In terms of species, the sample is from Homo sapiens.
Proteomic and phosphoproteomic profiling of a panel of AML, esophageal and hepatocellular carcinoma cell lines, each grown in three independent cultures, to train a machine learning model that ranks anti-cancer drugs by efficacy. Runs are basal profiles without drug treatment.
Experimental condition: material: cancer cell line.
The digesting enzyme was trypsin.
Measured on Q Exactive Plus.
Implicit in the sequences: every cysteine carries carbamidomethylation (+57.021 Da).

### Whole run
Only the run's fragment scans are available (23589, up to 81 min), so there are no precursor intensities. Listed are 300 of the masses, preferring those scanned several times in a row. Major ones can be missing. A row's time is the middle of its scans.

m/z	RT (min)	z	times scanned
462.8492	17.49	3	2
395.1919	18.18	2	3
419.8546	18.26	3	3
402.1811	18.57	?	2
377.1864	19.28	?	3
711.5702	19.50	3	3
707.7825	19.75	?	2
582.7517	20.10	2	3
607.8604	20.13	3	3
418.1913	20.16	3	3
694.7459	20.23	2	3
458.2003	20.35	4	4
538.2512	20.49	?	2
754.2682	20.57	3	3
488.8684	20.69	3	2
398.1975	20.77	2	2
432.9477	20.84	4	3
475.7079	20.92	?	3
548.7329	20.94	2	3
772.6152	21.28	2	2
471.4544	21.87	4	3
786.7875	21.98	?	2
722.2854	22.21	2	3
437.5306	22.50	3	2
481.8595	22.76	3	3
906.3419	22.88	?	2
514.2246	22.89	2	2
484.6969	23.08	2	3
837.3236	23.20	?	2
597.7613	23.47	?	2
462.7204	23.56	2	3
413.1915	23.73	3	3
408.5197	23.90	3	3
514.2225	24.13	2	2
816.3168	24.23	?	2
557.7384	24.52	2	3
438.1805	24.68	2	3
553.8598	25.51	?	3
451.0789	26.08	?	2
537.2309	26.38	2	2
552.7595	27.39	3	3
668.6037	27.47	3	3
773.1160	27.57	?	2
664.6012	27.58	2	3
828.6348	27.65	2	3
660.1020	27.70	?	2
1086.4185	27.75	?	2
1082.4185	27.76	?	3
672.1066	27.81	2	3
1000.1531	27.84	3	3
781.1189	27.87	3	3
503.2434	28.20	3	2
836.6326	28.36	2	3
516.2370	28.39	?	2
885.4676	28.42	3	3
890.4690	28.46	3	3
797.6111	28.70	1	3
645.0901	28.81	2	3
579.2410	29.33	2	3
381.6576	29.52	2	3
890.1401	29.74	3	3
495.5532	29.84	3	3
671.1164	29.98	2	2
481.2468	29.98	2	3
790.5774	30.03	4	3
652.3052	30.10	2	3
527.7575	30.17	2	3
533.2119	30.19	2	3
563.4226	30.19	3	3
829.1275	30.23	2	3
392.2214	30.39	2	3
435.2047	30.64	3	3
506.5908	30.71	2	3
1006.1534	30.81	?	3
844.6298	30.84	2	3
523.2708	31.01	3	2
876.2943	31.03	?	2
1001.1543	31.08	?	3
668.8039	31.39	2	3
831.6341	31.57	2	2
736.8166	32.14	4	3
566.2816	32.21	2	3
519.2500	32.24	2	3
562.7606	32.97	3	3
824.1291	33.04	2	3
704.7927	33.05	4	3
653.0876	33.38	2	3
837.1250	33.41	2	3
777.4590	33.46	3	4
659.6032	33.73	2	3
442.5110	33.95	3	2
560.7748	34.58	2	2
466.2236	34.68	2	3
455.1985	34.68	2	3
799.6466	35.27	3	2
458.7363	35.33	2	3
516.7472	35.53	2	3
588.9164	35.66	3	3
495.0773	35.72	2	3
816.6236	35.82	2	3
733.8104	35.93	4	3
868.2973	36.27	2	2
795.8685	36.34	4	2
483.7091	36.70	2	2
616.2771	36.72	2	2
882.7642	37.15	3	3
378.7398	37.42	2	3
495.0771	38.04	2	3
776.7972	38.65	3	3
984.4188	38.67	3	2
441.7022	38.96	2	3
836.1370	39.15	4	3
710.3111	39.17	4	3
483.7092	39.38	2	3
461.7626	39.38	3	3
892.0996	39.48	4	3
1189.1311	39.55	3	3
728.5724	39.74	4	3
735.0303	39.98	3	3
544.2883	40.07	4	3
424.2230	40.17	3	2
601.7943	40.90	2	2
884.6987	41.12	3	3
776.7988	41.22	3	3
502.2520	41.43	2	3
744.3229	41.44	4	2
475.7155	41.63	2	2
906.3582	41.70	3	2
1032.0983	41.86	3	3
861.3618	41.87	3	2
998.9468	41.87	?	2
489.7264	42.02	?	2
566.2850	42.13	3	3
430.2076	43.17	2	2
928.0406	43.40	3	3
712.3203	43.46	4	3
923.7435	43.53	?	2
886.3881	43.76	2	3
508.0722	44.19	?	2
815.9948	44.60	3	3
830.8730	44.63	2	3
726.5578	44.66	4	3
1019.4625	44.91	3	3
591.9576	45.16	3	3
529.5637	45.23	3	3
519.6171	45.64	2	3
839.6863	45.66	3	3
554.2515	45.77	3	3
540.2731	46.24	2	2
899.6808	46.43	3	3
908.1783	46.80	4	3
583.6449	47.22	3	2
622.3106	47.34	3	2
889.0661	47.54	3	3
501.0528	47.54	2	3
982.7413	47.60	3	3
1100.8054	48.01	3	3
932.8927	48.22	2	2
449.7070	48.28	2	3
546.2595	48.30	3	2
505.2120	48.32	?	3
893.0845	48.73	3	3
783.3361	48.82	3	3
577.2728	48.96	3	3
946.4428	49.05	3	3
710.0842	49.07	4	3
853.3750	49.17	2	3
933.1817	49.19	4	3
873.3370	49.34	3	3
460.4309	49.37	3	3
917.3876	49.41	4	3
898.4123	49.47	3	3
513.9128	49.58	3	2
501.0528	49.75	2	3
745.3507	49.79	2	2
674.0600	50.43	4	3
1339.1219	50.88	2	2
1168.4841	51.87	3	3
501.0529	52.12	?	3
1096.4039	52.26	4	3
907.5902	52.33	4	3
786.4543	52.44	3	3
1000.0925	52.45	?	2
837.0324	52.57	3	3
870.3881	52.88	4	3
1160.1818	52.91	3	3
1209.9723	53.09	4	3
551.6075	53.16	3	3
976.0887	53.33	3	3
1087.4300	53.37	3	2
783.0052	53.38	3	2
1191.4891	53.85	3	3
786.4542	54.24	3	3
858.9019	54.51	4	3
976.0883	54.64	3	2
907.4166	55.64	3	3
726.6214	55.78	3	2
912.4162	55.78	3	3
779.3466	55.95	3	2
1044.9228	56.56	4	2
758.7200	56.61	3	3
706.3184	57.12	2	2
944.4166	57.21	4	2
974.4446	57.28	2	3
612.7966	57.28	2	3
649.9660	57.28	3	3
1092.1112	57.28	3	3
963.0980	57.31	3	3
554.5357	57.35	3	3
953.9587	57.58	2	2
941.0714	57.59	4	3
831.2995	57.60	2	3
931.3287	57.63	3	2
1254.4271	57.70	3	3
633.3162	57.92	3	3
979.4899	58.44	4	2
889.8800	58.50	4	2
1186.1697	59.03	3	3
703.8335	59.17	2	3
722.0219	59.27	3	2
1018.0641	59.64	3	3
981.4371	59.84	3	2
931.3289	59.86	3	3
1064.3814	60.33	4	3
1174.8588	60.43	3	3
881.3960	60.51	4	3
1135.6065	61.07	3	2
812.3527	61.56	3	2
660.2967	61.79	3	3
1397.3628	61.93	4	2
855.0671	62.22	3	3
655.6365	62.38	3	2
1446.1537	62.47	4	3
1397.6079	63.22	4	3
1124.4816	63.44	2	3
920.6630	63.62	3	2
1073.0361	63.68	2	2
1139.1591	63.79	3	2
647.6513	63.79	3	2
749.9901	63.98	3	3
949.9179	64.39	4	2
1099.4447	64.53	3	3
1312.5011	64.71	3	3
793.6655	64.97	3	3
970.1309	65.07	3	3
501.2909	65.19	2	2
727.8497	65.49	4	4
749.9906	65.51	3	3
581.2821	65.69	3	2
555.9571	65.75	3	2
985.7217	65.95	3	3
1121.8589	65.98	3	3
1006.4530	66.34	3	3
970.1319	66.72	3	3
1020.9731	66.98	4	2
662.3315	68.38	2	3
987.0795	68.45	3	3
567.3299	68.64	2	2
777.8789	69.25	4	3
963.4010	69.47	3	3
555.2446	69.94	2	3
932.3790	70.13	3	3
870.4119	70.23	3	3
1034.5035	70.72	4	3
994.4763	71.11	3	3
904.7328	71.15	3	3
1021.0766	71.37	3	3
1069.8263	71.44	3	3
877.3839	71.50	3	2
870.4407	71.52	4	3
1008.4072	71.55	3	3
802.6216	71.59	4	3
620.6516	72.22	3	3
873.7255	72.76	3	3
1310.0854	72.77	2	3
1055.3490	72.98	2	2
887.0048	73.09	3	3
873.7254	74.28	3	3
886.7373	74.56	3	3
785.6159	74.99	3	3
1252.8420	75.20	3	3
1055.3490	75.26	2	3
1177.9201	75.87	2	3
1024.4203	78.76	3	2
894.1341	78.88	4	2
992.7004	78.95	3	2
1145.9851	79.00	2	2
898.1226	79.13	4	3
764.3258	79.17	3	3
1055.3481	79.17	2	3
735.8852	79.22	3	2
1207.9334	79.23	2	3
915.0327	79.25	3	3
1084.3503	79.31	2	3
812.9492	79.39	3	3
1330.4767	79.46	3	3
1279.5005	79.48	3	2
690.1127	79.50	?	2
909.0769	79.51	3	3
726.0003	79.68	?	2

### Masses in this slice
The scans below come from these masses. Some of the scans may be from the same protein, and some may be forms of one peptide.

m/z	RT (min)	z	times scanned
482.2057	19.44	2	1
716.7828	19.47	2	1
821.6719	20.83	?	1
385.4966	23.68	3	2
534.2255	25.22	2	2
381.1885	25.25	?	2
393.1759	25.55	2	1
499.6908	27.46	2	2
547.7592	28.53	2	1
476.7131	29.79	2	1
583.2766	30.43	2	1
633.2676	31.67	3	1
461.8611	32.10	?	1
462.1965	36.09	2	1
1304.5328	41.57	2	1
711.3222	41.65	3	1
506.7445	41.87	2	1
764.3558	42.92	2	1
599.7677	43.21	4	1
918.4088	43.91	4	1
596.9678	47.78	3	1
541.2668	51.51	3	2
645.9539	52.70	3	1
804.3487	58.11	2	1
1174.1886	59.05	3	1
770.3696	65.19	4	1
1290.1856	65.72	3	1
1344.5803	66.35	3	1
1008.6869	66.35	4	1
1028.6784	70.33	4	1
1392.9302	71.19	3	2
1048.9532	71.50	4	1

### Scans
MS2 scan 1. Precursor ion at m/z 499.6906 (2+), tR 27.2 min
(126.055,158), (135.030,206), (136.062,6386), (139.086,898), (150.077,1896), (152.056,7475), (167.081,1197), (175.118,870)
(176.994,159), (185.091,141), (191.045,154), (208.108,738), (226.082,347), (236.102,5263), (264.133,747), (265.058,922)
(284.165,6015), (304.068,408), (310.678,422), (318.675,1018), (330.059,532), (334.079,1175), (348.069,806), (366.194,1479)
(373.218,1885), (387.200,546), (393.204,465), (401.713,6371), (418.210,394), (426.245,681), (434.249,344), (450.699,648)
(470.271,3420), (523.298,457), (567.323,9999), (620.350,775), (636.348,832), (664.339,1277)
Putative peptide: S(ph)PS(ph)PPPTR - near certain, 99%
Source protein: Serine/arginine repetitive matrix protein 1 (SRRM1, Q8IYB3)
Fragment assignments:
| m/z | ion |
|---|---|
| 167.081 | b2-H3PO4 |
| 175.118 | y1 |
| 265.058 | b2 |
| 284.165 | y5++ |
| 318.675 | y6-H3PO4++ |
| 334.079 | b3-H3PO4 |
| 373.218 | y3 |
| 450.699 | precursor-H3PO4++ |
| 470.271 | y4 |
| 567.323 | y5 |
| 636.348 | y6-H3PO4 |

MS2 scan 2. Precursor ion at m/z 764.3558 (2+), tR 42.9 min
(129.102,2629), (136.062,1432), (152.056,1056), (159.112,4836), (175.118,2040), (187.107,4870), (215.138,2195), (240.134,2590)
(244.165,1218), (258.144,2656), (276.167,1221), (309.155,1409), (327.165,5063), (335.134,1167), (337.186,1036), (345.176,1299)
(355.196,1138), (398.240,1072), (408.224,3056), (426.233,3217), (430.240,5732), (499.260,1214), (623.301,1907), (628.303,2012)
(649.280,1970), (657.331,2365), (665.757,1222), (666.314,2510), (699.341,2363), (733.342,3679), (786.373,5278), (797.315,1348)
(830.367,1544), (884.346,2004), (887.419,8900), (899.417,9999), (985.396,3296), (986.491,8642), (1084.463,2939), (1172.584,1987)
Putative peptide: SVASVVTSAES(ph)PASR - near certain, 99%
Source protein: Transcriptional repressor p66-alpha (GATAD2A, Q86YP4)
Fragment assignments:
| m/z | ion |
|---|---|
| 159.112 | a2 |
| 175.118 | y1 |
| 187.107 | b2 |
| 240.134 | b3-H2O |
| 258.144 | b3 |
| 327.165 | b4-H2O |
| 345.176 | b4 |
| 426.233 | b5-H2O |
| 430.240 | y4 |
| 499.260 | y5-H3PO4 |
| 628.303 | y6-H3PO4 |
| 699.341 | y7-H3PO4 |
| 786.373 | y8-H3PO4 |
| 797.315 | y7 |
| 884.346 | y8 |
| 887.419 | y9-H3PO4 |
| 985.396 | y9 |
| 986.491 | y10-H3PO4 |
| 1084.463 | y10 |
| 1172.584 | y12-H3PO4 |

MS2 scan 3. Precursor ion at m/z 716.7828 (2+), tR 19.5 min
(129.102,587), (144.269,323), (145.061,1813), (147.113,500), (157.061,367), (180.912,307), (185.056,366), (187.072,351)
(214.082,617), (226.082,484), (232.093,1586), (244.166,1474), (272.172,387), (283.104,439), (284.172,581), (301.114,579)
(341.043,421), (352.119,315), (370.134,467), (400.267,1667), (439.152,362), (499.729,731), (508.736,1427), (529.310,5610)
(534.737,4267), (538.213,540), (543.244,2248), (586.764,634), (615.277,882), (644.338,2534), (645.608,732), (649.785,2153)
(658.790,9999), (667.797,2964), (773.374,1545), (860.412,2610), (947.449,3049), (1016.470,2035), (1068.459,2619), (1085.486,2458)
Putative peptide: SGSSS(ph)SSEDERPK - very likely, 90%
Source protein: Serine/arginine repetitive matrix protein 1 (SRRM1, Q8IYB3)
Fragment assignments:
| m/z | ion |
|---|---|
| 129.102 | y1-H2O |
| 145.061 | b2 |
| 147.113 | y1 |
| 214.082 | b3-H2O |
| 232.093 | b3 |
| 244.166 | y2 |
| 301.114 | b4-H2O |
| 400.267 | y3 |
| 508.736 | y9-H3PO4++ |
| 529.310 | y4 |
| 644.338 | y5 |
| 667.797 | precursor-H3PO4++ |
| 773.374 | y6 |
| 860.412 | y7 |
| 947.449 | y8 |
| 1016.470 | y9-H3PO4 |

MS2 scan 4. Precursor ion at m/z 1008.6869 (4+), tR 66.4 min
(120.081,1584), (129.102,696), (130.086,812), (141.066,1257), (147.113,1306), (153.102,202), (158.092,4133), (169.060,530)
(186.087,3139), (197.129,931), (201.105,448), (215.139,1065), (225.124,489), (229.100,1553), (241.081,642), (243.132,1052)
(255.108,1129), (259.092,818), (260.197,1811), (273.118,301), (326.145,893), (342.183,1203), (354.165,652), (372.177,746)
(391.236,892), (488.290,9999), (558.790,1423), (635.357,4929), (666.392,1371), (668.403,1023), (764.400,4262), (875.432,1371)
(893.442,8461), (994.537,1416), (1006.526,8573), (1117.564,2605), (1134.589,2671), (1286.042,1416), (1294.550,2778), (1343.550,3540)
Putative peptide: NASAS(ph)FQELEDKKELS(ph)EESEDEELQLEEFPMLK - long shot, 20%; NASAS(ph)FQELEDKKELSEES(ph)EDEELQLEEFPMLK - long shot, 15%; NAS(ph)ASFQELEDKKELS(ph)EESEDEELQLEEFPMLK - long shot, 15%; NAS(ph)AS(ph)FQELEDKKELSEESEDEELQLEEFPMLK - long shot, 10%
The fragments leave the site open.
Source protein: DnaJ homolog subfamily C member 2 (DNAJC2, Q99543), if the peptide is right
Fragment assignments, assuming the first:
| m/z | ion |
|---|---|
| 120.081 | F immonium |
| 129.102 | y1-H2O |
| 130.086 | y1-NH3 |
| 147.113 | y1 |
| 158.092 | a2 |
| 169.060 | b2-NH3 |
| 186.087 | b2 |
| 201.105 | PM-CO internal |
| 215.139 | EL-CO internal |
| 225.124 | EL-H2O internal |
| 229.100 | PM internal |
| 241.081 | EE-H2O internal |
| 243.132 | EL internal |
| 255.108 | b3-H2O |
| 259.092 | EE internal |
| 260.197 | y2 |
| 273.118 | b3 |
| 326.145 | b4-H2O |
| 342.183 | PML internal |
| 354.165 | ELE-H2O internal |
| 372.177 | ELE internal |
| 391.236 | y3 |
| 488.290 | y4 |
| 558.790 | y9-H2O++ |
| 635.357 | y5 |
| 764.400 | y6 |
| 893.442 | y7 |
| 1006.526 | y8 |
| 1117.564 | y9-NH3 |
| 1134.589 | y9 |

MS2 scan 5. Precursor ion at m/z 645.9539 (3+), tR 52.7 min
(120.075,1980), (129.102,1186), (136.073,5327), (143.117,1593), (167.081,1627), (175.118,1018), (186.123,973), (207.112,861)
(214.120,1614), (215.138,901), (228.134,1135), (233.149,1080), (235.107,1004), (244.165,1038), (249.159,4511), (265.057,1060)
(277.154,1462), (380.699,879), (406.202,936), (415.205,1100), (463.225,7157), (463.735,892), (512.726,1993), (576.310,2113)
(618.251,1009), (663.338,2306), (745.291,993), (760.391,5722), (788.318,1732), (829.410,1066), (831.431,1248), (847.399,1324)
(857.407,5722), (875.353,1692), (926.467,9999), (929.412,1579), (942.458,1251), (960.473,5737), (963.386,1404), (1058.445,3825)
Putative peptide: IYSFTDNAPS(ph)PSIGGSSR - near certain, 99%
Source protein: Zinc finger protein 609 (ZNF609, O15014)
Fragment assignments:
| m/z | ion |
|---|---|
| 136.073 | Y immonium |
| 175.118 | y1 |
| 207.112 | SF-CO internal |
| 228.134 | IGG internal |
| 235.107 | SF internal |
| 249.159 | a2 |
| 265.057 | PS(ph) internal |
| 277.154 | b2 |
| 380.699 | y8++ |
| 406.202 | y4 |
| 415.205 | y9-H3PO4++ |
| 463.225 | y5 |
| 463.735 | y10-H3PO4++ |
| 512.726 | y10++ |
| 576.310 | y6 |
| 663.338 | y7 |
| 760.391 | y8 |
| 829.410 | y9-H3PO4 |
| 926.467 | y10-H3PO4 |

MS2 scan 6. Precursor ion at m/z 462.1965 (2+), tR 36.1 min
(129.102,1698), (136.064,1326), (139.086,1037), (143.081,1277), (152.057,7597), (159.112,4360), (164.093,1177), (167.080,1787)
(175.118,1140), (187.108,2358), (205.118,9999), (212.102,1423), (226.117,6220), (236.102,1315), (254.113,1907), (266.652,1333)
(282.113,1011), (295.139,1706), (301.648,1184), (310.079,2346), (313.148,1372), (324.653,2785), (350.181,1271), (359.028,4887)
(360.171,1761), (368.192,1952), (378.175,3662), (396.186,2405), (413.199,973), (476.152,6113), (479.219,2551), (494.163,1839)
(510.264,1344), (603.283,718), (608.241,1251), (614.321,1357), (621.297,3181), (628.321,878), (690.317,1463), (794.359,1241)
Putative peptide: AAS(ph)PSPQSV - near certain, 98%
Source protein: Serine/arginine repetitive matrix protein 1 (SRRM1, Q8IYB3)
Fragment assignments:
| m/z | ion |
|---|---|
| 143.081 | b2 |
| 187.108 | y2-H2O |
| 205.118 | y2 |
| 212.102 | b3-H3PO4 |
| 295.139 | SPQ-H2O internal |
| 310.079 | b3 |
| 313.148 | SPQ internal |
| 396.186 | b5-H3PO4 |
| 413.199 | y4-NH3 |
| 476.152 | b5-H2O |
| 494.163 | b5 |
| 621.297 | b7-H3PO4 |

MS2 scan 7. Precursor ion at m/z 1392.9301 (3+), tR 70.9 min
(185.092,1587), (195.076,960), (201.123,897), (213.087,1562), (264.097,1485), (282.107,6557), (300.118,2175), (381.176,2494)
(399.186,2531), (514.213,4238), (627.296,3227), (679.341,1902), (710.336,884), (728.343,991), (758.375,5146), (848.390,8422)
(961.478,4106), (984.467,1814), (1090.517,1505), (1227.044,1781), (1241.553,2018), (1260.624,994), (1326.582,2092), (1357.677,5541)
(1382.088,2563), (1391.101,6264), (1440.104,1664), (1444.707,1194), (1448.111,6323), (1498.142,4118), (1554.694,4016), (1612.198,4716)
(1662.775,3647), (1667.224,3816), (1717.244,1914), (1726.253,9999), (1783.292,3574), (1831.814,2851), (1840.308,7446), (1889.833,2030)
Putative peptide: DPSVDITQDLVDES(ph)EEERFDDMSSPGLELPSCELSR - toss-up, 45%; DPSVDITQDLVDESEEERFDDMS(ph)SPGLELPSCELSR - long shot, 30%; DPSVDITQDLVDESEEERFDDMSS(ph)PGLELPSCELSR - long shot, 25%
The fragments leave the site open.
Source protein: Serine/threonine-protein phosphatase 4 regulatory subunit 3A (PPP4R3A, Q6IN85)
Fragment assignments, assuming the first:
| m/z | ion |
|---|---|
| 185.092 | a2 |
| 195.076 | b2-H2O |
| 201.123 | LS internal |
| 213.087 | b2 |
| 282.107 | b3-H2O |
| 300.118 | b3 |
| 381.176 | b4-H2O |
| 399.186 | b4 |
| 514.213 | b5 |
| 627.296 | b6 |
| 679.341 | y12++ |
| 710.336 | b7-H2O |
| 728.343 | b7 |
| 848.390 | y7 |
| 961.478 | y8 |
| 1090.517 | y9 |
| 1260.624 | y11 |
| 1326.582 | y23-H3PO4++ |
| 1357.677 | y12 |
| 1391.101 | y24-H3PO4++ |
| 1444.707 | y13 |
| 1498.142 | y26-H3PO4++ |
| 1554.694 | y27-H3PO4++ |
| 1612.198 | y28-H3PO4++ |
| 1662.775 | y15 |
| 1783.292 | y31-H3PO4++ |

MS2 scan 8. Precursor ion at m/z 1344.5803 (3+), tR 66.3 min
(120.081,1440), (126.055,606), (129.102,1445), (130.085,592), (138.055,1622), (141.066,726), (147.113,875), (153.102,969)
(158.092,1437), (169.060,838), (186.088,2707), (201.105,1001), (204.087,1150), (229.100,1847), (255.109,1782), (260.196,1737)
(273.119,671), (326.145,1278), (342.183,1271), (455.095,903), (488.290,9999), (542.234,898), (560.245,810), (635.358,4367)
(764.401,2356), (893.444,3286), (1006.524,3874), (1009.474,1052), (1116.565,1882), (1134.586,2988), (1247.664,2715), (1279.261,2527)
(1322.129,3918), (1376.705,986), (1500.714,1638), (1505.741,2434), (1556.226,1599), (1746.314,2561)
Putative peptide: NASASFQELEDKKELS(ph)EES(ph)EDEELQLEEFPMLK - toss-up, 55%; NASAS(ph)FQELEDKKELSEES(ph)EDEELQLEEFPMLK - long shot, 15%; NASAS(ph)FQELEDKKELS(ph)EESEDEELQLEEFPMLK - long shot, 10%; NAS(ph)ASFQELEDKKELSEES(ph)EDEELQLEEFPMLK - long shot, 5%
The fragments leave the site open.
Source protein: DnaJ homolog subfamily C member 2 (DNAJC2, Q99543)
Fragment assignments, assuming the first:
| m/z | ion |
|---|---|
| 120.081 | F immonium |
| 129.102 | y1-H2O |
| 130.085 | y1-NH3 |
| 147.113 | y1 |
| 158.092 | a2 |
| 169.060 | b2-NH3 |
| 186.088 | b2 |
| 201.105 | PM-CO internal |
| 229.100 | PM internal |
| 255.109 | b3-H2O |
| 260.196 | y2 |
| 273.119 | b3 |
| 326.145 | b4-H2O |
| 342.183 | PML internal |
| 488.290 | y4 |
| 560.245 | b6-H2O |
| 635.358 | y5 |
| 764.401 | y6 |
| 893.444 | y7 |
| 1006.524 | y8 |
| 1009.474 | b18-H3PO4++ |
| 1116.565 | y9-H2O |
| 1134.586 | y9 |
| 1247.664 | y10 |
| 1376.705 | y11 |
| 1505.741 | y12 |

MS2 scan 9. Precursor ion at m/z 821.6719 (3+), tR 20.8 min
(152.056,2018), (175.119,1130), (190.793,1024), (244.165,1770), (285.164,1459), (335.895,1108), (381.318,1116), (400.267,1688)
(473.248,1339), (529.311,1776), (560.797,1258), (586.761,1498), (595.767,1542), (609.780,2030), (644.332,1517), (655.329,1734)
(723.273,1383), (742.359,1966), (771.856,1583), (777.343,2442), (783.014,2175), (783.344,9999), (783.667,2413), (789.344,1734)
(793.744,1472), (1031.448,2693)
Putative peptide: RQNQQSSSDSGSS(ph)SSSEDERPK - long shot, 20%; RQNQQSSSDSGS(ph)SSSSEDERPK - long shot, 15%; RQNQQSSSDSGSSSS(ph)SEDERPK - long shot, 15%; RQNQQSSSDSGSSS(ph)SSEDERPK - long shot, 15%
The fragments leave the site open.
Source protein: Serine/arginine repetitive matrix protein 1 (SRRM1, Q8IYB3), if the peptide is right
Fragment assignments, assuming the first:
| m/z | ion |
|---|---|
| 244.165 | y2 |
| 285.164 | b2 |
| 400.267 | y3 |
| 529.311 | y4 |
| 595.767 | y11-H3PO4++ |
| 644.332 | y5 |
| 655.329 | b5 |
| 742.359 | b6 |
| 1031.448 | b9 |

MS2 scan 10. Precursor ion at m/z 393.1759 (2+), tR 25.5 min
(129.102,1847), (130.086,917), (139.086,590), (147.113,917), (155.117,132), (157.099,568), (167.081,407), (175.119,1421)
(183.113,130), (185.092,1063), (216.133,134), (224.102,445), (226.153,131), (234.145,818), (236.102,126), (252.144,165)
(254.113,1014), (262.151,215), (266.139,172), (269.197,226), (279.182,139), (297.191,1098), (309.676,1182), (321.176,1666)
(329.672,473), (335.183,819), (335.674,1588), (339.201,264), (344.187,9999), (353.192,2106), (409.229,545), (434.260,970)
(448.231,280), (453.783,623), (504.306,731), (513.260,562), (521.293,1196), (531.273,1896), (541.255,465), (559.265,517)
Putative peptide: S(ph)PSLSSK - near certain, 99%
Source protein: Serine/arginine repetitive matrix protein 1 (SRRM1, Q8IYB3) (or a close relative)
Fragment assignments:
| m/z | ion |
|---|---|
| 129.102 | y1-H2O |
| 130.086 | y1-NH3 |
| 147.113 | y1 |
| 157.099 | PS-CO internal |
| 167.081 | b2-H3PO4 |
| 185.092 | PS internal |
| 216.133 | y2-H2O |
| 234.145 | y2 |
| 252.144 | y5-H2O++ |
| 254.113 | b3-H3PO4 |
| 309.676 | y6++ |
| 321.176 | y3 |
| 344.187 | precursor-H3PO4++ |
| 434.260 | y4 |
| 521.293 | y5 |
| 541.255 | b6-H3PO4 |

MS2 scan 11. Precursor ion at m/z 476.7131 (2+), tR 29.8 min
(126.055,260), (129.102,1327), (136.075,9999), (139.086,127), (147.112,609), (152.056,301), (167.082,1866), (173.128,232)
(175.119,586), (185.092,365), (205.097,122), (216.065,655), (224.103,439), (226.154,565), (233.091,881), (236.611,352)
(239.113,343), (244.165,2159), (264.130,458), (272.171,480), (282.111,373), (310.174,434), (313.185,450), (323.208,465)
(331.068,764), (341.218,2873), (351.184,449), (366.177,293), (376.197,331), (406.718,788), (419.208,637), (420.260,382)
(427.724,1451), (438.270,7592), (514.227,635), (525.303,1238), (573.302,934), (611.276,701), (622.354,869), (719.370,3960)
Putative peptide: YS(ph)PSPPPK - near certain, 99%
Source protein: Serine/arginine repetitive matrix protein 1 (SRRM1, Q8IYB3)
Fragment assignments:
| m/z | ion |
|---|---|
| 129.102 | y1-H2O |
| 136.075 | Y immonium |
| 147.112 | y1 |
| 167.082 | PS-H2O internal |
| 185.092 | PS internal |
| 226.154 | y2-H2O |
| 233.091 | b2-H3PO4 |
| 244.165 | y2 |
| 323.208 | y3-H2O |
| 331.068 | b2 |
| 341.218 | y3 |
| 420.260 | y4-H2O |
| 427.724 | precursor-H3PO4++ |
| 438.270 | y4 |
| 514.227 | b5-H3PO4 |
| 525.303 | y5 |
| 611.276 | b6-H3PO4 |
| 622.354 | y6 |

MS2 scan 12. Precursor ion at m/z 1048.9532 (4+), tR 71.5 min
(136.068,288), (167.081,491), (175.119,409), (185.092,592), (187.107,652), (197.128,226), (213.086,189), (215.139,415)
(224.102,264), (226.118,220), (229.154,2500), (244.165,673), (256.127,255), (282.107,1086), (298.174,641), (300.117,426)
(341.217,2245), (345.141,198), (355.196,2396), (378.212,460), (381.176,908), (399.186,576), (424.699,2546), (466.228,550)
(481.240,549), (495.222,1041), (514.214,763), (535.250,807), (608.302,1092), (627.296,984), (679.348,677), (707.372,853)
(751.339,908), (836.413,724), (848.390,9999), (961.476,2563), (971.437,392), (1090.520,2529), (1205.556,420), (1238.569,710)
Putative peptide: DPSVDITQDLVDESEEERFDDM(ox)SS(ph)PGLELPSCELSR - toss-up, 60%; DPSVDITQDLVDES(ph)EEERFDDM(ox)SSPGLELPSCELSR - long shot, 15%; DPSVDITQDLVDESEEERFDDM(ox)S(ph)SPGLELPSCELSR - long shot, 15%
The fragments leave the site open.
Source protein: Serine/threonine-protein phosphatase 4 regulatory subunit 3A (PPP4R3A, Q6IN85)
Fragment assignments, assuming the first:
| m/z | ion |
|---|---|
| 175.119 | y1 |
| 185.092 | a2 |
| 187.107 | SV internal |
| 197.128 | IT-H2O internal |
| 213.086 | b2 |
| 215.139 | IT internal |
| 282.107 | b3-H2O |
| 298.174 | LPS internal |
| 300.117 | b3 |
| 345.141 | TQD internal |
| 381.176 | b4-H2O |
| 399.186 | b4 |
| 424.699 | y7++ |
| 481.240 | y8++ |
| 514.214 | b5 |
| 627.296 | b6 |
| 751.339 | y6 |
| 848.390 | y7 |
| 961.476 | y8 |
| 971.437 | b9 |
| 1090.520 | y9 |

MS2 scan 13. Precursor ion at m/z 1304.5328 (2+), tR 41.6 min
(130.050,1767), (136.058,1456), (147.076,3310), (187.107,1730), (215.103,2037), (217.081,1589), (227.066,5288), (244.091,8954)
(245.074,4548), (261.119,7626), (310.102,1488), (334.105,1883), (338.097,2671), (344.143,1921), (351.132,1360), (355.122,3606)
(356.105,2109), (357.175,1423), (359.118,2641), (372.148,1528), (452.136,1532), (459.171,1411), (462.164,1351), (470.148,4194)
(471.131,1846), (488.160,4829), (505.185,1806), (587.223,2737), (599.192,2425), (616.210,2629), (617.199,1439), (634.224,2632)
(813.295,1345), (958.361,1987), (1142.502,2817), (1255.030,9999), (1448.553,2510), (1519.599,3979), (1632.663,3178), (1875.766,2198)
Putative peptide: SDMQGDGEEQNKEALQDVEDENQ - very likely, 90%
Source protein: 14-3-3 protein epsilon (YWHAE, P62258)
Fragment assignments:
| m/z | ion |
|---|---|
| 130.050 | y1-NH3 |
| 147.076 | y1 |
| 187.107 | DV-CO internal |
| 215.103 | DV internal |
| 217.081 | ED-CO internal |
| 227.066 | ED-H2O internal |
| 244.091 | y2-NH3 |
| 245.074 | ED internal |
| 261.119 | y2 |
| 334.105 | b3 |
| 344.143 | DVE internal |
| 357.175 | LQD internal |
| 359.118 | DEN internal |
| 372.148 | y3-H2O |
| 459.171 | DVED internal |
| 462.164 | b4 |
| 488.160 | y4-NH3 |
| 505.185 | y4 |
| 616.210 | b6-H2O |
| 634.224 | b6 |
| 958.361 | y8-H2O |
| 1142.502 | y10-H2O |
| 1448.553 | b13 |
| 1519.599 | b14 |
| 1632.663 | b15 |
| 1875.766 | b17 |

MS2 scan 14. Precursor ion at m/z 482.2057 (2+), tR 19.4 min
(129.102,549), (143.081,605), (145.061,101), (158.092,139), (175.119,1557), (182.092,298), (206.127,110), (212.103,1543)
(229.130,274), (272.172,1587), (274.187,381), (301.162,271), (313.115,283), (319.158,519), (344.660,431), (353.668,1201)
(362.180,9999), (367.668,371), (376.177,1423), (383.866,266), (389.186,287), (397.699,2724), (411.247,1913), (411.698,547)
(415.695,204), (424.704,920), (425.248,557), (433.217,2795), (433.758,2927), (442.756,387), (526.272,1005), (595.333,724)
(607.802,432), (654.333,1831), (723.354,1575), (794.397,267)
Putative peptide: AAS(ph)QDHVR - near certain, 99%
Source protein: Nitric oxide synthase-interacting protein (NOSIP, Q9Y314)
Fragment assignments:
| m/z | ion |
|---|---|
| 143.081 | b2 |
| 158.092 | y1-NH3 |
| 175.119 | y1 |
| 212.103 | b3-H3PO4 |
| 274.187 | y2 |
| 319.158 | y5-NH3++ |
| 362.180 | y6-H3PO4++ |
| 397.699 | y7-H3PO4++ |
| 411.247 | y3 |
| 433.217 | precursor-H3PO4++ |
| 526.272 | y4 |
| 654.333 | y5 |
| 723.354 | y6-H3PO4 |
| 794.397 | y7-H3PO4 |

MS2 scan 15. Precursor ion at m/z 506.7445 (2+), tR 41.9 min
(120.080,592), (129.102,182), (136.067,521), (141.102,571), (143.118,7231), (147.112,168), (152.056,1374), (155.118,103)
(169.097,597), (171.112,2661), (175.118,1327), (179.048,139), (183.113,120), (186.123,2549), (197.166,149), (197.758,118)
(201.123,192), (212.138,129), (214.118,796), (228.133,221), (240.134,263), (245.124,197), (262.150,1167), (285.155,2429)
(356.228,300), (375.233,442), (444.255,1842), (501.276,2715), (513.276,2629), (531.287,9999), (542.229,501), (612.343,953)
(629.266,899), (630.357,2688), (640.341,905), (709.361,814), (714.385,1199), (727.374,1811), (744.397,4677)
Putative peptide: GLNVSS(ph)ISR - near certain, 98%
Source protein: SAP domain-containing ribonucleoprotein (SARNP, P82979)
Fragment assignments:
| m/z | ion |
|---|---|
| 143.118 | a2 |
| 171.112 | b2 |
| 175.118 | y1 |
| 183.113 | IS-H2O internal |
| 186.123 | NV-CO internal |
| 201.123 | IS internal |
| 214.118 | NV internal |
| 228.133 | LN internal |
| 245.124 | y2-NH3 |
| 262.150 | y2 |
| 285.155 | b3 |
| 375.233 | y3 |
| 444.255 | y4-H3PO4 |
| 531.287 | y5-H3PO4 |
| 542.229 | y4 |
| 629.266 | y5 |
| 630.357 | y6-H3PO4 |
| 744.397 | y7-H3PO4 |

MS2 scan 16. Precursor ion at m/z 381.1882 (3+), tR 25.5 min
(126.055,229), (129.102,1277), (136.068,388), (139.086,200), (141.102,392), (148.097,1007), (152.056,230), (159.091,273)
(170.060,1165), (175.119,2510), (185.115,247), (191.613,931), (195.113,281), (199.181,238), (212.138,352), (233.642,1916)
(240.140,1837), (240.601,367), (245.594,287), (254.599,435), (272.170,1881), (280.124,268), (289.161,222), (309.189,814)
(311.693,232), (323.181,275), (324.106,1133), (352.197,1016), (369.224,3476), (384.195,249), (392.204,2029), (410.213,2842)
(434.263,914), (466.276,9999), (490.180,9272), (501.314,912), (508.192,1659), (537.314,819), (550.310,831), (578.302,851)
Putative peptide: RS(ph)PSPAPPPR - near certain, 98%
Source protein: Serine/arginine repetitive matrix protein 1 (SRRM1, Q8IYB3)
Fragment assignments:
| m/z | ion |
|---|---|
| 175.119 | y1 |
| 185.115 | y3++ |
| 195.113 | PP internal |
| 233.642 | y4++ |
| 245.594 | b4-H2O++ |
| 254.599 | b4++ |
| 272.170 | y2 |
| 323.181 | b3-H3PO4 |
| 324.106 | b2 |
| 352.197 | y3-NH3 |
| 369.224 | y3 |
| 410.213 | b4-H3PO4 |
| 466.276 | y4 |
| 490.180 | b4-H2O |
| 508.192 | b4 |
| 537.314 | y5 |
| 578.302 | b6-H3PO4 |

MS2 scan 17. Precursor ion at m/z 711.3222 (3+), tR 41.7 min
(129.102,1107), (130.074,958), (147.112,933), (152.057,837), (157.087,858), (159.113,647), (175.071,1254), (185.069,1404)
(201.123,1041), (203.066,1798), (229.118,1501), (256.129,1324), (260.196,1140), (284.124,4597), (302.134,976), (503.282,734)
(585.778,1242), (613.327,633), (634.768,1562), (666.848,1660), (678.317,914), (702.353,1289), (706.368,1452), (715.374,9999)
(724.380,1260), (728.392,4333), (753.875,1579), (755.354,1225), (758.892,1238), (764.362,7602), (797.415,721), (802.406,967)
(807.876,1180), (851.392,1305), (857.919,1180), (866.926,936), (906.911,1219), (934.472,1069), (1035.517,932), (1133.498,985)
Putative peptide: DSVESSPPSITHS(ph)PQNELK - near certain, 98%
Source protein: Zinc finger protein 800 (ZNF800, Q2TB10)
Fragment assignments:
| m/z | ion |
|---|---|
| 129.102 | y1-H2O |
| 147.112 | y1 |
| 175.071 | a2 |
| 201.123 | SI internal |
| 203.066 | b2 |
| 229.118 | VE internal |
| 260.196 | y2 |
| 284.124 | b3-H2O |
| 302.134 | b3 |
| 503.282 | y4 |
| 613.327 | y5-H2O |
| 666.848 | y12-H3PO4++ |
| 715.374 | y13-H3PO4++ |
| 728.392 | y6 |
| 755.354 | y13-H2O++ |
| 758.892 | y14-H3PO4++ |
| 764.362 | y13++ |
| 797.415 | y7-H3PO4 |
| 802.406 | y15-H3PO4++ |
| 807.876 | y14++ |
| 851.392 | y15++ |
| 866.926 | y16-H3PO4++ |
| 906.911 | y16-H2O++ |
| 934.472 | y8-H3PO4 |
| 1035.517 | y9-H3PO4 |
| 1133.498 | y9 |

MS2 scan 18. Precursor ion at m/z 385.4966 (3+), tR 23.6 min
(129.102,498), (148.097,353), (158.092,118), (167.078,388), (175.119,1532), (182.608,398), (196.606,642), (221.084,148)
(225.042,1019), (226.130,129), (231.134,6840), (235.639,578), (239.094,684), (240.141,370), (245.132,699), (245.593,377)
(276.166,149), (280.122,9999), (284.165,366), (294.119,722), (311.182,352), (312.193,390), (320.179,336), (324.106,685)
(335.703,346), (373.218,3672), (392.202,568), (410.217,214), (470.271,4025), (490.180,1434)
Against scan 1, the neutral mass is about 156.10 Da heavier. Shared peaks include that scan's y1, y3, y4 and y5++.
Putative peptide: RS(ph)PS(ph)PPPTR - near certain, 99%
Source protein: Serine/arginine repetitive matrix protein 1 (SRRM1, Q8IYB3)
Fragment assignments:
| m/z | ion |
|---|---|
| 158.092 | y1-NH3 |
| 175.119 | y1 |
| 226.130 | b2-H3PO4 |
| 235.639 | y4++ |
| 245.593 | b4-H3PO4++ |
| 276.166 | y2 |
| 284.165 | y5++ |
| 294.119 | b5-H3PO4++ |
| 324.106 | b2 |
| 373.218 | y3 |
| 470.271 | y4 |
| 490.180 | b4-H3PO4 |

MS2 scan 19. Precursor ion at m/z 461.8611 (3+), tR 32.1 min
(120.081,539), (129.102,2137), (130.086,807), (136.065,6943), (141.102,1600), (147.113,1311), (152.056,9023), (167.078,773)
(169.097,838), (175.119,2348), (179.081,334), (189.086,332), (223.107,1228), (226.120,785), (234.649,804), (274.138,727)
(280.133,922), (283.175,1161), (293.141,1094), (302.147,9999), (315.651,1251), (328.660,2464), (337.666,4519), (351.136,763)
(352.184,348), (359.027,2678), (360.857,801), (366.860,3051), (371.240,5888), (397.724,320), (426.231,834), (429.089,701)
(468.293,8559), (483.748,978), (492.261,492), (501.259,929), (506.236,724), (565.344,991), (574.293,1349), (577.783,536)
Putative peptide: APQTS(ph)SS(ph)PPPVR - long shot, 30%; APQTSS(ph)S(ph)PPPVR - long shot, 25%; APQT(ph)SSS(ph)PPPVR - long shot, 15%; APQTS(ph)S(ph)SPPPVR - long shot, 10%
The fragments leave the site open.
Source protein: Serine/arginine repetitive matrix protein 1 (SRRM1, Q8IYB3), if the peptide is right
Fragment assignments, assuming the first:
| m/z | ion |
|---|---|
| 141.102 | a2 |
| 169.097 | b2 |
| 175.119 | y1 |
| 234.649 | y4++ |
| 283.175 | y5++ |
| 371.240 | y3 |
| 468.293 | y4 |
| 565.344 | y5 |

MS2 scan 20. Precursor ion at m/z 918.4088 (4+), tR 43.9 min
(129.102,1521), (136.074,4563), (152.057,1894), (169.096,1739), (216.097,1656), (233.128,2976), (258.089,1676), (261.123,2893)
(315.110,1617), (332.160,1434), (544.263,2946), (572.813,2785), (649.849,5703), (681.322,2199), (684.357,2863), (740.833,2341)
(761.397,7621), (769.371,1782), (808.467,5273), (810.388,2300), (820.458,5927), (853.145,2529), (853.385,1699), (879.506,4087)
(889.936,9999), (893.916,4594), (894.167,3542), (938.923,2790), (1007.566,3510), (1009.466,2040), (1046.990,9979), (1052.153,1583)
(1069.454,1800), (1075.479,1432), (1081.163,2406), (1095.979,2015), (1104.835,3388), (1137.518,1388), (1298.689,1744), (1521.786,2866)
Putative peptide: YPASQASRPQSFCPGCPCPGS(ph)PGHQAPRPGPSVV - very likely, 90%
Source protein: Transmembrane channel-like protein 8 (TMC8, Q8IU68)
Fragment assignments:
| m/z | ion |
|---|---|
| 136.074 | Y immonium |
| 169.096 | PA internal |
| 216.097 | SQ internal |
| 233.128 | a2 |
| 258.089 | CP internal |
| 261.123 | b2 |
| 315.110 | CPG internal |
| 332.160 | b3 |
| 572.813 | y11++ |
| 649.849 | y13++ |
| 684.357 | y14-H3PO4++ |
| 740.833 | b13++ |
| 761.397 | y16-H3PO4++ |
| 808.467 | y8 |
| 810.388 | y16++ |
| 879.506 | y9 |
| 889.936 | y18-H3PO4++ |
| 893.916 | precursor-H3PO4++++ |
| 894.167 | precursor-H3PO4++++ iso1 |
| 938.923 | y18++ |
| 1007.566 | y10 |
| 1046.990 | y21-H3PO4++ |
| 1095.979 | y21++ |
| 1298.689 | y13 |
| 1521.786 | y16-H3PO4 |

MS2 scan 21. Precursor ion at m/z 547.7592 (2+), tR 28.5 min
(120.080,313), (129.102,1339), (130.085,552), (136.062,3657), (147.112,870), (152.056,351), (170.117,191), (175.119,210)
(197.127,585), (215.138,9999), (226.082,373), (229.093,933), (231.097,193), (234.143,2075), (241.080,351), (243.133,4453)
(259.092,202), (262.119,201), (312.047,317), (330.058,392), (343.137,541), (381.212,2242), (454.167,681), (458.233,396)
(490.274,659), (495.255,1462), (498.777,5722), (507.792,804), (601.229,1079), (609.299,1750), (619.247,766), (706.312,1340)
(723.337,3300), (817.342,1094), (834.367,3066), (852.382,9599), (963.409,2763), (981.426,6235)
Putative peptide: IEENNNFSK - very likely, 85%; LEENNNFSK - long shot, 15%
The I/L forms fit the peaks equally well.
Source protein: Stathmin (STMN1, P16949) (or a close relative)
Fragment assignments, assuming the first:
| m/z | ion |
|---|---|
| 120.080 | F immonium |
| 129.102 | y1-H2O |
| 130.085 | y1-NH3 |
| 147.112 | y1 |
| 215.138 | a2 |
| 229.093 | NN internal |
| 231.097 | EE-CO internal |
| 234.143 | y2 |
| 241.080 | EE-H2O internal |
| 243.133 | b2 |
| 259.092 | EE internal |
| 262.119 | NF internal |
| 343.137 | NNN internal |
| 381.212 | y3 |
| 495.255 | y4 |
| 609.299 | y5 |
| 706.312 | y6-NH3 |
| 723.337 | y6 |
| 834.367 | y7-H2O |
| 852.382 | y7 |
| 963.409 | y8-H2O |
| 981.426 | y8 |

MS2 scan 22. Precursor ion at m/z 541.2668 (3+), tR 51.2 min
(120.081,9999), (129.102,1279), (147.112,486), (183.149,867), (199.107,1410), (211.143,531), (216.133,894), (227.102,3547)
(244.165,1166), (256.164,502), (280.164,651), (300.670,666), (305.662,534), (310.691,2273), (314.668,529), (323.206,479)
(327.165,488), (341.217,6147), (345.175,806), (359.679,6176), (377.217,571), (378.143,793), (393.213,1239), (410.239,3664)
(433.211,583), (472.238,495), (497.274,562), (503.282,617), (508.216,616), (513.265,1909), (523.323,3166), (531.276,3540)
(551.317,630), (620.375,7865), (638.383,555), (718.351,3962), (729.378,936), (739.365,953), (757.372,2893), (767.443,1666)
Putative peptide: SKESVPEFPLS(ph)PPK - near certain, 99%
Source protein: Stathmin (STMN1, P16949)
Fragment assignments:
| m/z | ion |
|---|---|
| 120.081 | F immonium |
| 129.102 | y1-H2O |
| 147.112 | y1 |
| 183.149 | PL-CO internal |
| 199.107 | b2-NH3 |
| 211.143 | PL internal |
| 216.133 | b2 |
| 227.102 | PE internal |
| 244.165 | y2 |
| 305.662 | b6-H2O++ |
| 310.691 | y6-H3PO4++ |
| 314.668 | b6++ |
| 323.206 | y3-H2O |
| 327.165 | b3-H2O |
| 341.217 | y3 |
| 345.175 | b3 |
| 359.679 | y6++ |
| 378.143 | PLS(ph) internal |
| 410.239 | y4-H3PO4 |
| 433.211 | y7++ |
| 497.274 | y9-H3PO4++ |
| 503.282 | a5 |
| 508.216 | y4 |
| 513.265 | b5-H2O |
| 523.323 | y5-H3PO4 |
| 531.276 | b5 |
| 620.375 | y6-H3PO4 |
| 718.351 | y6 |
| 729.378 | a7 |
| 739.365 | b7-H2O |
| 757.372 | b7 |
| 767.443 | y7-H3PO4 |

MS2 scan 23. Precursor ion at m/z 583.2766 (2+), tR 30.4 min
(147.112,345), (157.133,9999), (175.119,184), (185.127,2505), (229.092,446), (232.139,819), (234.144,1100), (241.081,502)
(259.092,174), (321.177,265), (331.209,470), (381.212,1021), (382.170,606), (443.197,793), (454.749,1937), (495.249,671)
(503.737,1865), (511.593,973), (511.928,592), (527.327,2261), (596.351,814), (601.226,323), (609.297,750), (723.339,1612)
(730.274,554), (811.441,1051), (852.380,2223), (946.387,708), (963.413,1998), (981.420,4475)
Compared with scan 21, this peptide measures about 71.03 Da heavier. Recurring here: scan 21's y1, y2, y3, y4, y5, y6, y7 and y8.
Putative peptide: AIEENNNFSK - likely, 80%; ALEENNNFSK - long shot, 15%
The I/L forms fit the peaks equally well.
Source protein: Stathmin (STMN1, P16949) (or a close relative)
Fragment assignments, assuming the first:
| m/z | ion |
|---|---|
| 147.112 | y1 |
| 157.133 | a2 |
| 185.127 | b2 |
| 229.092 | NN internal |
| 234.144 | y2 |
| 241.081 | EE-H2O internal |
| 259.092 | EE internal |
| 381.212 | y3 |
| 495.249 | y4 |
| 609.297 | y5 |
| 723.339 | y6 |
| 852.380 | y7 |
| 963.413 | y8-H2O |
| 981.420 | y8 |

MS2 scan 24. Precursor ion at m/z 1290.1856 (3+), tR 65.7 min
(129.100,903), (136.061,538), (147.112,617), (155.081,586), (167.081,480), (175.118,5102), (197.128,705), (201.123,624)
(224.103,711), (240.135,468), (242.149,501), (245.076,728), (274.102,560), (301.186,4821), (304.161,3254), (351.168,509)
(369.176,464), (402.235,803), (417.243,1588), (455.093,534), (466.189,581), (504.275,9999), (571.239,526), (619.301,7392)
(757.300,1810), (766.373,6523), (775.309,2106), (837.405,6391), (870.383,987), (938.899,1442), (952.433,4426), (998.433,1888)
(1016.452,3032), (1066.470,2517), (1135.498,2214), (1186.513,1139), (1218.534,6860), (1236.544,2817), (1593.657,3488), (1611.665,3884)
Putative peptide: LSGEGDTDLGALSNDGSDDGPSVMDETS(ph)NDAFDSLER - likely, 80%; LSGEGDTDLGALSNDGSDDGPSVMDET(ph)SNDAFDSLER - long shot, 5%
The fragments leave the site open.
Source protein: Zinc finger protein 609 (ZNF609, O15014)
Fragment assignments, assuming the first:
| m/z | ion |
|---|---|
| 155.081 | GP internal |
| 175.118 | y1 |
| 201.123 | b2 |
| 240.135 | b3-H2O |
| 242.149 | LGA internal |
| 245.076 | DE internal |
| 274.102 | SGE internal |
| 304.161 | y2 |
| 369.176 | b4-H2O |
| 417.243 | y3 |
| 504.275 | y4 |
| 619.301 | y5 |
| 757.300 | b8-H2O |
| 766.373 | y6 |
| 775.309 | b8 |
| 837.405 | y7 |
| 870.383 | b9-H2O |
| 952.433 | y8 |
| 998.433 | b11-H2O |
| 1016.452 | b11 |
| 1066.470 | y9 |
| 1135.498 | y10-H3PO4 |
| 1236.544 | y11-H3PO4 |
| 1611.665 | y14-H3PO4 |

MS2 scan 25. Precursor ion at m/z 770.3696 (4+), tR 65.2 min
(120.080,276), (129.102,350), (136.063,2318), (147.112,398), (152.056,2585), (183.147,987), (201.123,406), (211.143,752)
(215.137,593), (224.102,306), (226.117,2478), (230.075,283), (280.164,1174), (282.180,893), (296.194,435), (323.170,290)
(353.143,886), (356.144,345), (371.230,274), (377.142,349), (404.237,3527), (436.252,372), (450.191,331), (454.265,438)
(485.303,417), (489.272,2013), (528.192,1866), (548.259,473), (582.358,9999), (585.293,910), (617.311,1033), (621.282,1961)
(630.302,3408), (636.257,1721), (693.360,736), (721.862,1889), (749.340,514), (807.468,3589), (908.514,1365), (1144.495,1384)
Putative peptide: LSLTSDPEEGDPLALGPES(ph)PGEPQPPQLK - very likely, 90%
Source protein: FK506-binding protein 15 (FKBP15, Q5T1M5)
Fragment assignments:
| m/z | ion |
|---|---|
| 129.102 | y1-H2O |
| 147.112 | y1 |
| 183.147 | PL-CO internal |
| 201.123 | b2 |
| 211.143 | PL internal |
| 215.137 | LT internal |
| 226.117 | PQ internal |
| 282.180 | PLA internal |
| 296.194 | b3-H2O |
| 323.170 | PQP internal |
| 356.144 | PEE internal |
| 371.230 | y3-NH3 |
| 404.237 | y7++ |
| 436.252 | PPQL internal |
| 485.303 | y4 |
| 528.192 | PEEGD internal |
| 582.358 | y5 |
| 617.311 | b6 |
| 721.862 | y14-H3PO4++ |
| 807.468 | y7 |
| 1144.495 | b11 |

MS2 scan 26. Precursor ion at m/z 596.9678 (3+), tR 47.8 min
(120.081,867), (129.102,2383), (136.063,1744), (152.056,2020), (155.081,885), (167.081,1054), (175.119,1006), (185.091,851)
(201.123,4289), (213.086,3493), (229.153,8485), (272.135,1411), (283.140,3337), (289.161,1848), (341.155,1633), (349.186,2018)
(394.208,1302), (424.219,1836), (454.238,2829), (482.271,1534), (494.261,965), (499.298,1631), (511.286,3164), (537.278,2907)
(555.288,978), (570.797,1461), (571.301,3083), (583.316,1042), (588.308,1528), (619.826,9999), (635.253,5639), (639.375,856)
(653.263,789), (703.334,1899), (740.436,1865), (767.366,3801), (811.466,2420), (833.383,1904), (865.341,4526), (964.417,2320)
Putative peptide: RDS(ph)ITPDIATKPGQPL - near certain, 98%
Source protein: Zinc finger protein 800 (ZNF800, Q2TB10)
Fragment assignments:
| m/z | ion |
|---|---|
| 155.081 | PG internal |
| 185.091 | PD-CO internal |
| 213.086 | PD internal |
| 229.153 | y2 |
| 272.135 | b2 |
| 283.140 | PGQ internal |
| 341.155 | b3-H3PO4 |
| 454.238 | b4-H3PO4 |
| 494.261 | y5-NH3 |
| 511.286 | y5 |
| 555.288 | b5-H3PO4 |
| 635.253 | b5-H2O |
| 639.375 | y6 |
| 653.263 | b5 |
| 740.436 | y7 |
| 767.366 | b7-H3PO4 |
| 811.466 | y8 |
| 865.341 | b7 |

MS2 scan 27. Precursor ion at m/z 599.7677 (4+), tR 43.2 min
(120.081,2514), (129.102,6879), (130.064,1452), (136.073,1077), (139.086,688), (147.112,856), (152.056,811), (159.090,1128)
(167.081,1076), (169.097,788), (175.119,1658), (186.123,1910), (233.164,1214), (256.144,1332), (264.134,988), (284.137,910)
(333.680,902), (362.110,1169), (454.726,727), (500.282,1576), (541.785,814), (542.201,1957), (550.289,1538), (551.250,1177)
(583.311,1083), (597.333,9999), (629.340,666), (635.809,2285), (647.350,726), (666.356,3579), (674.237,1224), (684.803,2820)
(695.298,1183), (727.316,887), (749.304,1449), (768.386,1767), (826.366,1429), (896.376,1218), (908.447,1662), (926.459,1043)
Putative peptide: GKPPS(ph)PTPWSGSNMKS(ph)PPVER - likely, 75%; GKPPSPT(ph)PWSGSNMKS(ph)PPVER - long shot, 10%
The fragments leave the site open.
Source protein: Centrosomal protein CCDC61 (CCDC61, Q9Y6R9)
Fragment assignments, assuming the first:
| m/z | ion |
|---|---|
| 159.090 | W immonium |
| 169.097 | b2-NH3 |
| 175.119 | y1 |
| 186.123 | b2 |
| 256.144 | PW-CO internal |
| 284.137 | PW internal |
| 333.680 | y6-H3PO4++ |
| 362.110 | PPS(ph) internal |
| 500.282 | y4 |
| 551.250 | y14+++ |
| 597.333 | y5 |
| 635.809 | y12-H3PO4++ |
| 647.350 | b7-H3PO4 |
| 666.356 | y6-H3PO4 |
| 684.803 | y12++ |
| 727.316 | b7-H2O |
| 826.366 | y14++ |

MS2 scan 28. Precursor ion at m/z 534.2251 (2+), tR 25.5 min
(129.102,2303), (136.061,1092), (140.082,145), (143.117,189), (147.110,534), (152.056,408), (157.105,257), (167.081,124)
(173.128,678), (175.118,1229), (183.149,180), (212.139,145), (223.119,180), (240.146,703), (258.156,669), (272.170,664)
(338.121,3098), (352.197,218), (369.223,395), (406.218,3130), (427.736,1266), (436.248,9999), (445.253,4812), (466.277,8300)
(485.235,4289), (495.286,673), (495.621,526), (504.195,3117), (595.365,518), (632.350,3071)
Putative peptide: RT(ph)PS(ph)PPPR - near certain, 99%
Source protein: Serine/arginine repetitive matrix protein 1 (SRRM1, Q8IYB3)
Fragment assignments:
| m/z | ion |
|---|---|
| 175.118 | y1 |
| 240.146 | b2-H3PO4 |
| 272.170 | y2 |
| 338.121 | b2 |
| 352.197 | y3-NH3 |
| 369.223 | y3 |
| 466.277 | y4 |
| 485.235 | precursor-H3PO4++ |
| 504.195 | b4-H3PO4 |
| 632.350 | y6-H3PO4 |

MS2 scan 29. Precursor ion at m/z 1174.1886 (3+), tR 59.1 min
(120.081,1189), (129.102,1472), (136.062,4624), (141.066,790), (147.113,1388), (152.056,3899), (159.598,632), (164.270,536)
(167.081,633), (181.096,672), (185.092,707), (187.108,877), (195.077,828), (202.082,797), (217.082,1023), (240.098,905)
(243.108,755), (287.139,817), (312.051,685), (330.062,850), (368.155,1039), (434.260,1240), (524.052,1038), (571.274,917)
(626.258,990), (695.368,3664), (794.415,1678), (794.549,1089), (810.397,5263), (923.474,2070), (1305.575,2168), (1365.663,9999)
Putative peptide: SNSTGQINFS(ph)PGDNQAQSEIGEQQLDFNSTVK - long shot, 25%; SNSTGQINFSPGDNQAQS(ph)EIGEQQLDFNSTVK - long shot, 20%; SNS(ph)TGQINFSPGDNQAQSEIGEQQLDFNSTVK - long shot, 10%
The fragments leave the site open.
Source protein: DNA-binding protein RFX7 (RFX7, Q2KHR2), if the peptide is right
Fragment assignments, assuming the first:
| m/z | ion |
|---|---|
| 120.081 | F immonium |
| 129.102 | y1-H2O |
| 147.113 | y1 |
| 202.082 | b2 |
| 217.082 | SE internal |
| 243.108 | NQ internal |
| 434.260 | y4 |
| 695.368 | y6 |
| 810.397 | y7 |
| 923.474 | y8 |
| 1365.663 | y12 |

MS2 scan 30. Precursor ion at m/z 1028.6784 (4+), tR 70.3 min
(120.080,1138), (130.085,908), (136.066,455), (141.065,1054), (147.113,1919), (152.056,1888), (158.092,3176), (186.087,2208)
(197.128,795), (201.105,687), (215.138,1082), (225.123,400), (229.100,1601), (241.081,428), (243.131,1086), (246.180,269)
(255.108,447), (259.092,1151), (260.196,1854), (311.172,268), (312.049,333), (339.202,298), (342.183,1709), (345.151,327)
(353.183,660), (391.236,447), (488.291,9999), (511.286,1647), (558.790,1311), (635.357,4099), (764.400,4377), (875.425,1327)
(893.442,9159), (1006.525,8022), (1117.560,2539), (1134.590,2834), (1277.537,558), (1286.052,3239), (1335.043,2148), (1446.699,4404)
Putative peptide: NAS(ph)AS(ph)FQELEDKKELS(ph)EESEDEELQLEEFPMLK - long shot, 20%; NAS(ph)AS(ph)FQELEDKKELSEES(ph)EDEELQLEEFPMLK - long shot, 20%; NAS(ph)ASFQELEDKKELS(ph)EES(ph)EDEELQLEEFPMLK - long shot, 20%; NASAS(ph)FQELEDKKELS(ph)EES(ph)EDEELQLEEFPMLK - long shot, 20%
The fragments leave the site open.
Source protein: DnaJ homolog subfamily C member 2 (DNAJC2, Q99543), if the peptide is right
Fragment assignments, assuming the first:
| m/z | ion |
|---|---|
| 120.080 | F immonium |
| 130.085 | y1-NH3 |
| 147.113 | y1 |
| 158.092 | a2 |
| 186.087 | b2 |
| 201.105 | PM-CO internal |
| 215.138 | EL-CO internal |
| 225.123 | EL-H2O internal |
| 229.100 | PM internal |
| 241.081 | EE-H2O internal |
| 243.131 | EL internal |
| 255.108 | b3-H3PO4 |
| 259.092 | EE internal |
| 260.196 | y2 |
| 342.183 | PML internal |
| 391.236 | y3 |
| 488.291 | y4 |
| 558.790 | y9-H2O++ |
| 635.357 | y5 |
| 764.400 | y6 |
| 893.442 | y7 |
| 1006.525 | y8 |
| 1117.560 | y9-NH3 |
| 1134.590 | y9 |

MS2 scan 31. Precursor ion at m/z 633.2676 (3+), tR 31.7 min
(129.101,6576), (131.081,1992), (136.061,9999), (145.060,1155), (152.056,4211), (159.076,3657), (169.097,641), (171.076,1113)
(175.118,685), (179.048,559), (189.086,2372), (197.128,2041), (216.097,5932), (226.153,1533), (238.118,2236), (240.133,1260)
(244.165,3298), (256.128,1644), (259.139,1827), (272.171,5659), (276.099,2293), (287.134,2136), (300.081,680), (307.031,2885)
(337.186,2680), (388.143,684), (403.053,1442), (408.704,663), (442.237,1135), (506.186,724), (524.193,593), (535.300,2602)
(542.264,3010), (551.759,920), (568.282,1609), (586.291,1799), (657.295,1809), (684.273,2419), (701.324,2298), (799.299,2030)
Putative peptide: SAGAPASVSGQDADGSTS(ph)PR - likely, 80%; SAGAPASVSGQDADGST(ph)SPR - long shot, 5%
The fragments leave the site open.
Source protein: Megakaryocyte-associated tyrosine-protein kinase (MATK, P42679)
Fragment assignments, assuming the first:
| m/z | ion |
|---|---|
| 131.081 | a2 |
| 159.076 | b2 |
| 175.118 | y1 |
| 216.097 | b3 |
| 238.118 | PAS-H2O internal |
| 240.133 | APA internal |
| 256.128 | PAS internal |
| 259.139 | a4 |
| 272.171 | y2 |
| 287.134 | b4 |
| 388.143 | SGQD internal |
| 442.237 | y4-H3PO4 |
| 586.291 | y6-H3PO4 |
| 684.273 | y6 |
| 701.324 | y7-H3PO4 |
| 799.299 | y7 |

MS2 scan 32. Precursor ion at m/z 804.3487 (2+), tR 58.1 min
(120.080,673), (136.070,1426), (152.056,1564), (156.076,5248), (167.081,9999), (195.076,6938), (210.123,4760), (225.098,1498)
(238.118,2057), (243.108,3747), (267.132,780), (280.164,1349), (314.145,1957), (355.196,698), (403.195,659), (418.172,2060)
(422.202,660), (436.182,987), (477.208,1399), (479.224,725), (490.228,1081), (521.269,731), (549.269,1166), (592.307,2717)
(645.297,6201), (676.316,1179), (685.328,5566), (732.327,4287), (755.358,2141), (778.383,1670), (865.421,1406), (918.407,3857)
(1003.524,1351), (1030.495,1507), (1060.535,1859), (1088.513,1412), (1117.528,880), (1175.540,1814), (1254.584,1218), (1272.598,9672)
Putative peptide: AS(ph)PPSGLWSPAYASH - near certain, 99%
Source protein: Nuclear pore membrane glycoprotein 210 (NUP210, Q8TEM1)
Fragment assignments:
| m/z | ion |
|---|---|
| 156.076 | y1 |
| 225.098 | y2-H2O |
| 238.118 | b3-H3PO4 |
| 243.108 | y2 |
| 314.145 | y3 |
| 355.196 | PSGL internal |
| 403.195 | PAYA internal |
| 422.202 | b5-H3PO4 |
| 477.208 | y4 |
| 479.224 | b6-H3PO4 |
| 490.228 | PAYAS internal |
| 592.307 | b7-H3PO4 |
| 645.297 | y6 |
| 676.316 | y13-H2O++ |
| 685.328 | y13++ |
| 732.327 | y7 |
| 755.358 | precursor-H3PO4++ |
| 778.383 | b8-H3PO4 |
| 865.421 | b9-H3PO4 |
| 918.407 | y8 |
| 1088.513 | y10 |
| 1175.540 | y11 |
| 1254.584 | y12-H2O |
| 1272.598 | y12 |

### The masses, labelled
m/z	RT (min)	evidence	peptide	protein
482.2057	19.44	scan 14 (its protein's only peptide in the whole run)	AAS(ph)QDHVR	NOSIP (rests on one peptide)
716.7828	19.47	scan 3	SGSSS(ph)SSEDERPK	SRRM1
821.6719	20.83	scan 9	RQNQQSSSDSGSS(ph)SSSEDERPK (only a guess)	SRRM1, if the peptide is right
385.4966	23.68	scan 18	RS(ph)PS(ph)PPPTR	SRRM1
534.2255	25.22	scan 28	RT(ph)PS(ph)PPPR	SRRM1
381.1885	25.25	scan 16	RS(ph)PSPAPPPR	SRRM1
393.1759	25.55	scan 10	S(ph)PSLSSK	SRRM1 (or a close relative)
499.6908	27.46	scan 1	S(ph)PS(ph)PPPTR	SRRM1
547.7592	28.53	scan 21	IEENNNFSK	STMN1 (or a close relative)
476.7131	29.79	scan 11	YS(ph)PSPPPK	SRRM1
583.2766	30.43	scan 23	AIEENNNFSK (I or L uncertain)	STMN1 (or a close relative)
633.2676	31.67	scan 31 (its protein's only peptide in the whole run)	SAGAPASVSGQDADGSTS(ph)PR (site uncertain)	MATK (rests on one peptide)
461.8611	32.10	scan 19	APQTS(ph)SS(ph)PPPVR (only a guess)	SRRM1, if the peptide is right
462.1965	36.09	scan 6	AAS(ph)PSPQSV	SRRM1
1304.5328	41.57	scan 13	SDMQGDGEEQNKEALQDVEDENQ	YWHAE
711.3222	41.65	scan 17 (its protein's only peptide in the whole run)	DSVESSPPSITHS(ph)PQNELK	ZNF800 (rests on one peptide)
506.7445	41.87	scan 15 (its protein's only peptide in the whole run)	GLNVSS(ph)ISR	SARNP (rests on one peptide)
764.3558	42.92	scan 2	SVASVVTSAES(ph)PASR	GATAD2A
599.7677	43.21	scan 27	GKPPS(ph)PTPWSGSNMKS(ph)PPVER (site uncertain)	CCDC61
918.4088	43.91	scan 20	YPASQASRPQSFCPGCPCPGS(ph)PGHQAPRPGPSVV	TMC8
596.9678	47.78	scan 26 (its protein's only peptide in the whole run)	RDS(ph)ITPDIATKPGQPL	ZNF800 (rests on one peptide)
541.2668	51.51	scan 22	SKESVPEFPLS(ph)PPK	STMN1
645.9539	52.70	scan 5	IYSFTDNAPS(ph)PSIGGSSR	ZNF609
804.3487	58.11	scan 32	AS(ph)PPSGLWSPAYASH	NUP210
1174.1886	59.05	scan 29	SNSTGQINFS(ph)PGDNQAQSEIGEQQLDFNSTVK (only a guess)	RFX7, if the peptide is right
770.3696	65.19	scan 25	LSLTSDPEEGDPLALGPES(ph)PGEPQPPQLK	FKBP15
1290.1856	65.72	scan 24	LSGEGDTDLGALSNDGSDDGPSVMDETS(ph)NDAFDSLER (site uncertain)	ZNF609
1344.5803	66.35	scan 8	NASASFQELEDKKELS(ph)EES(ph)EDEELQLEEFPMLK (site uncertain)	DNAJC2
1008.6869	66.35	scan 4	NASAS(ph)FQELEDKKELS(ph)EESEDEELQLEEFPMLK (only a guess)	DNAJC2, if the peptide is right
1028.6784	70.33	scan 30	NAS(ph)AS(ph)FQELEDKKELS(ph)EESEDEELQLEEFPMLK (only a guess)	DNAJC2, if the peptide is right
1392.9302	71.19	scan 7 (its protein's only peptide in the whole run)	DPSVDITQDLVDES(ph)EEERFDDMSSPGLELPSCELSR (site uncertain)	PPP4R3A (rests on one peptide)
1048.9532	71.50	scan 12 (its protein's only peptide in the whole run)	DPSVDITQDLVDESEEERFDDM(ox)SS(ph)PGLELPSCELSR (site uncertain)	PPP4R3A (rests on one peptide)

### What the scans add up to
- Scans 1, 3, 6, 10, 11, 16, 18 and 28: 8 peptides of Serine/arginine repetitive matrix protein 1 (SRRM1, Q8IYB3). These scans cover residues 496-508, 548-556, 559-568, 580-587, 604-611, 653-659 and 736-744 of its 904 residues. 1 of the peptides could also come from a close relative. Scans 9 and 19 may belong here too.
- Scans 5 and 24: 2 peptides of Zinc finger protein 609 (ZNF609, O15014). These scans cover residues 593-629 and 795-812 of its 1411 residues.
- Scans 17 and 26: 2 peptides of Zinc finger protein 800 (ZNF800, Q2TB10). These scans cover residues 315-330 and 414-432 of its 664 residues.
- Scans 21, 22 and 23: 3 peptides of Stathmin (STMN1, P16949). These scans cover residues 28-41 and 86-95 of its 149 residues. 2 of the peptides could also come from a close relative.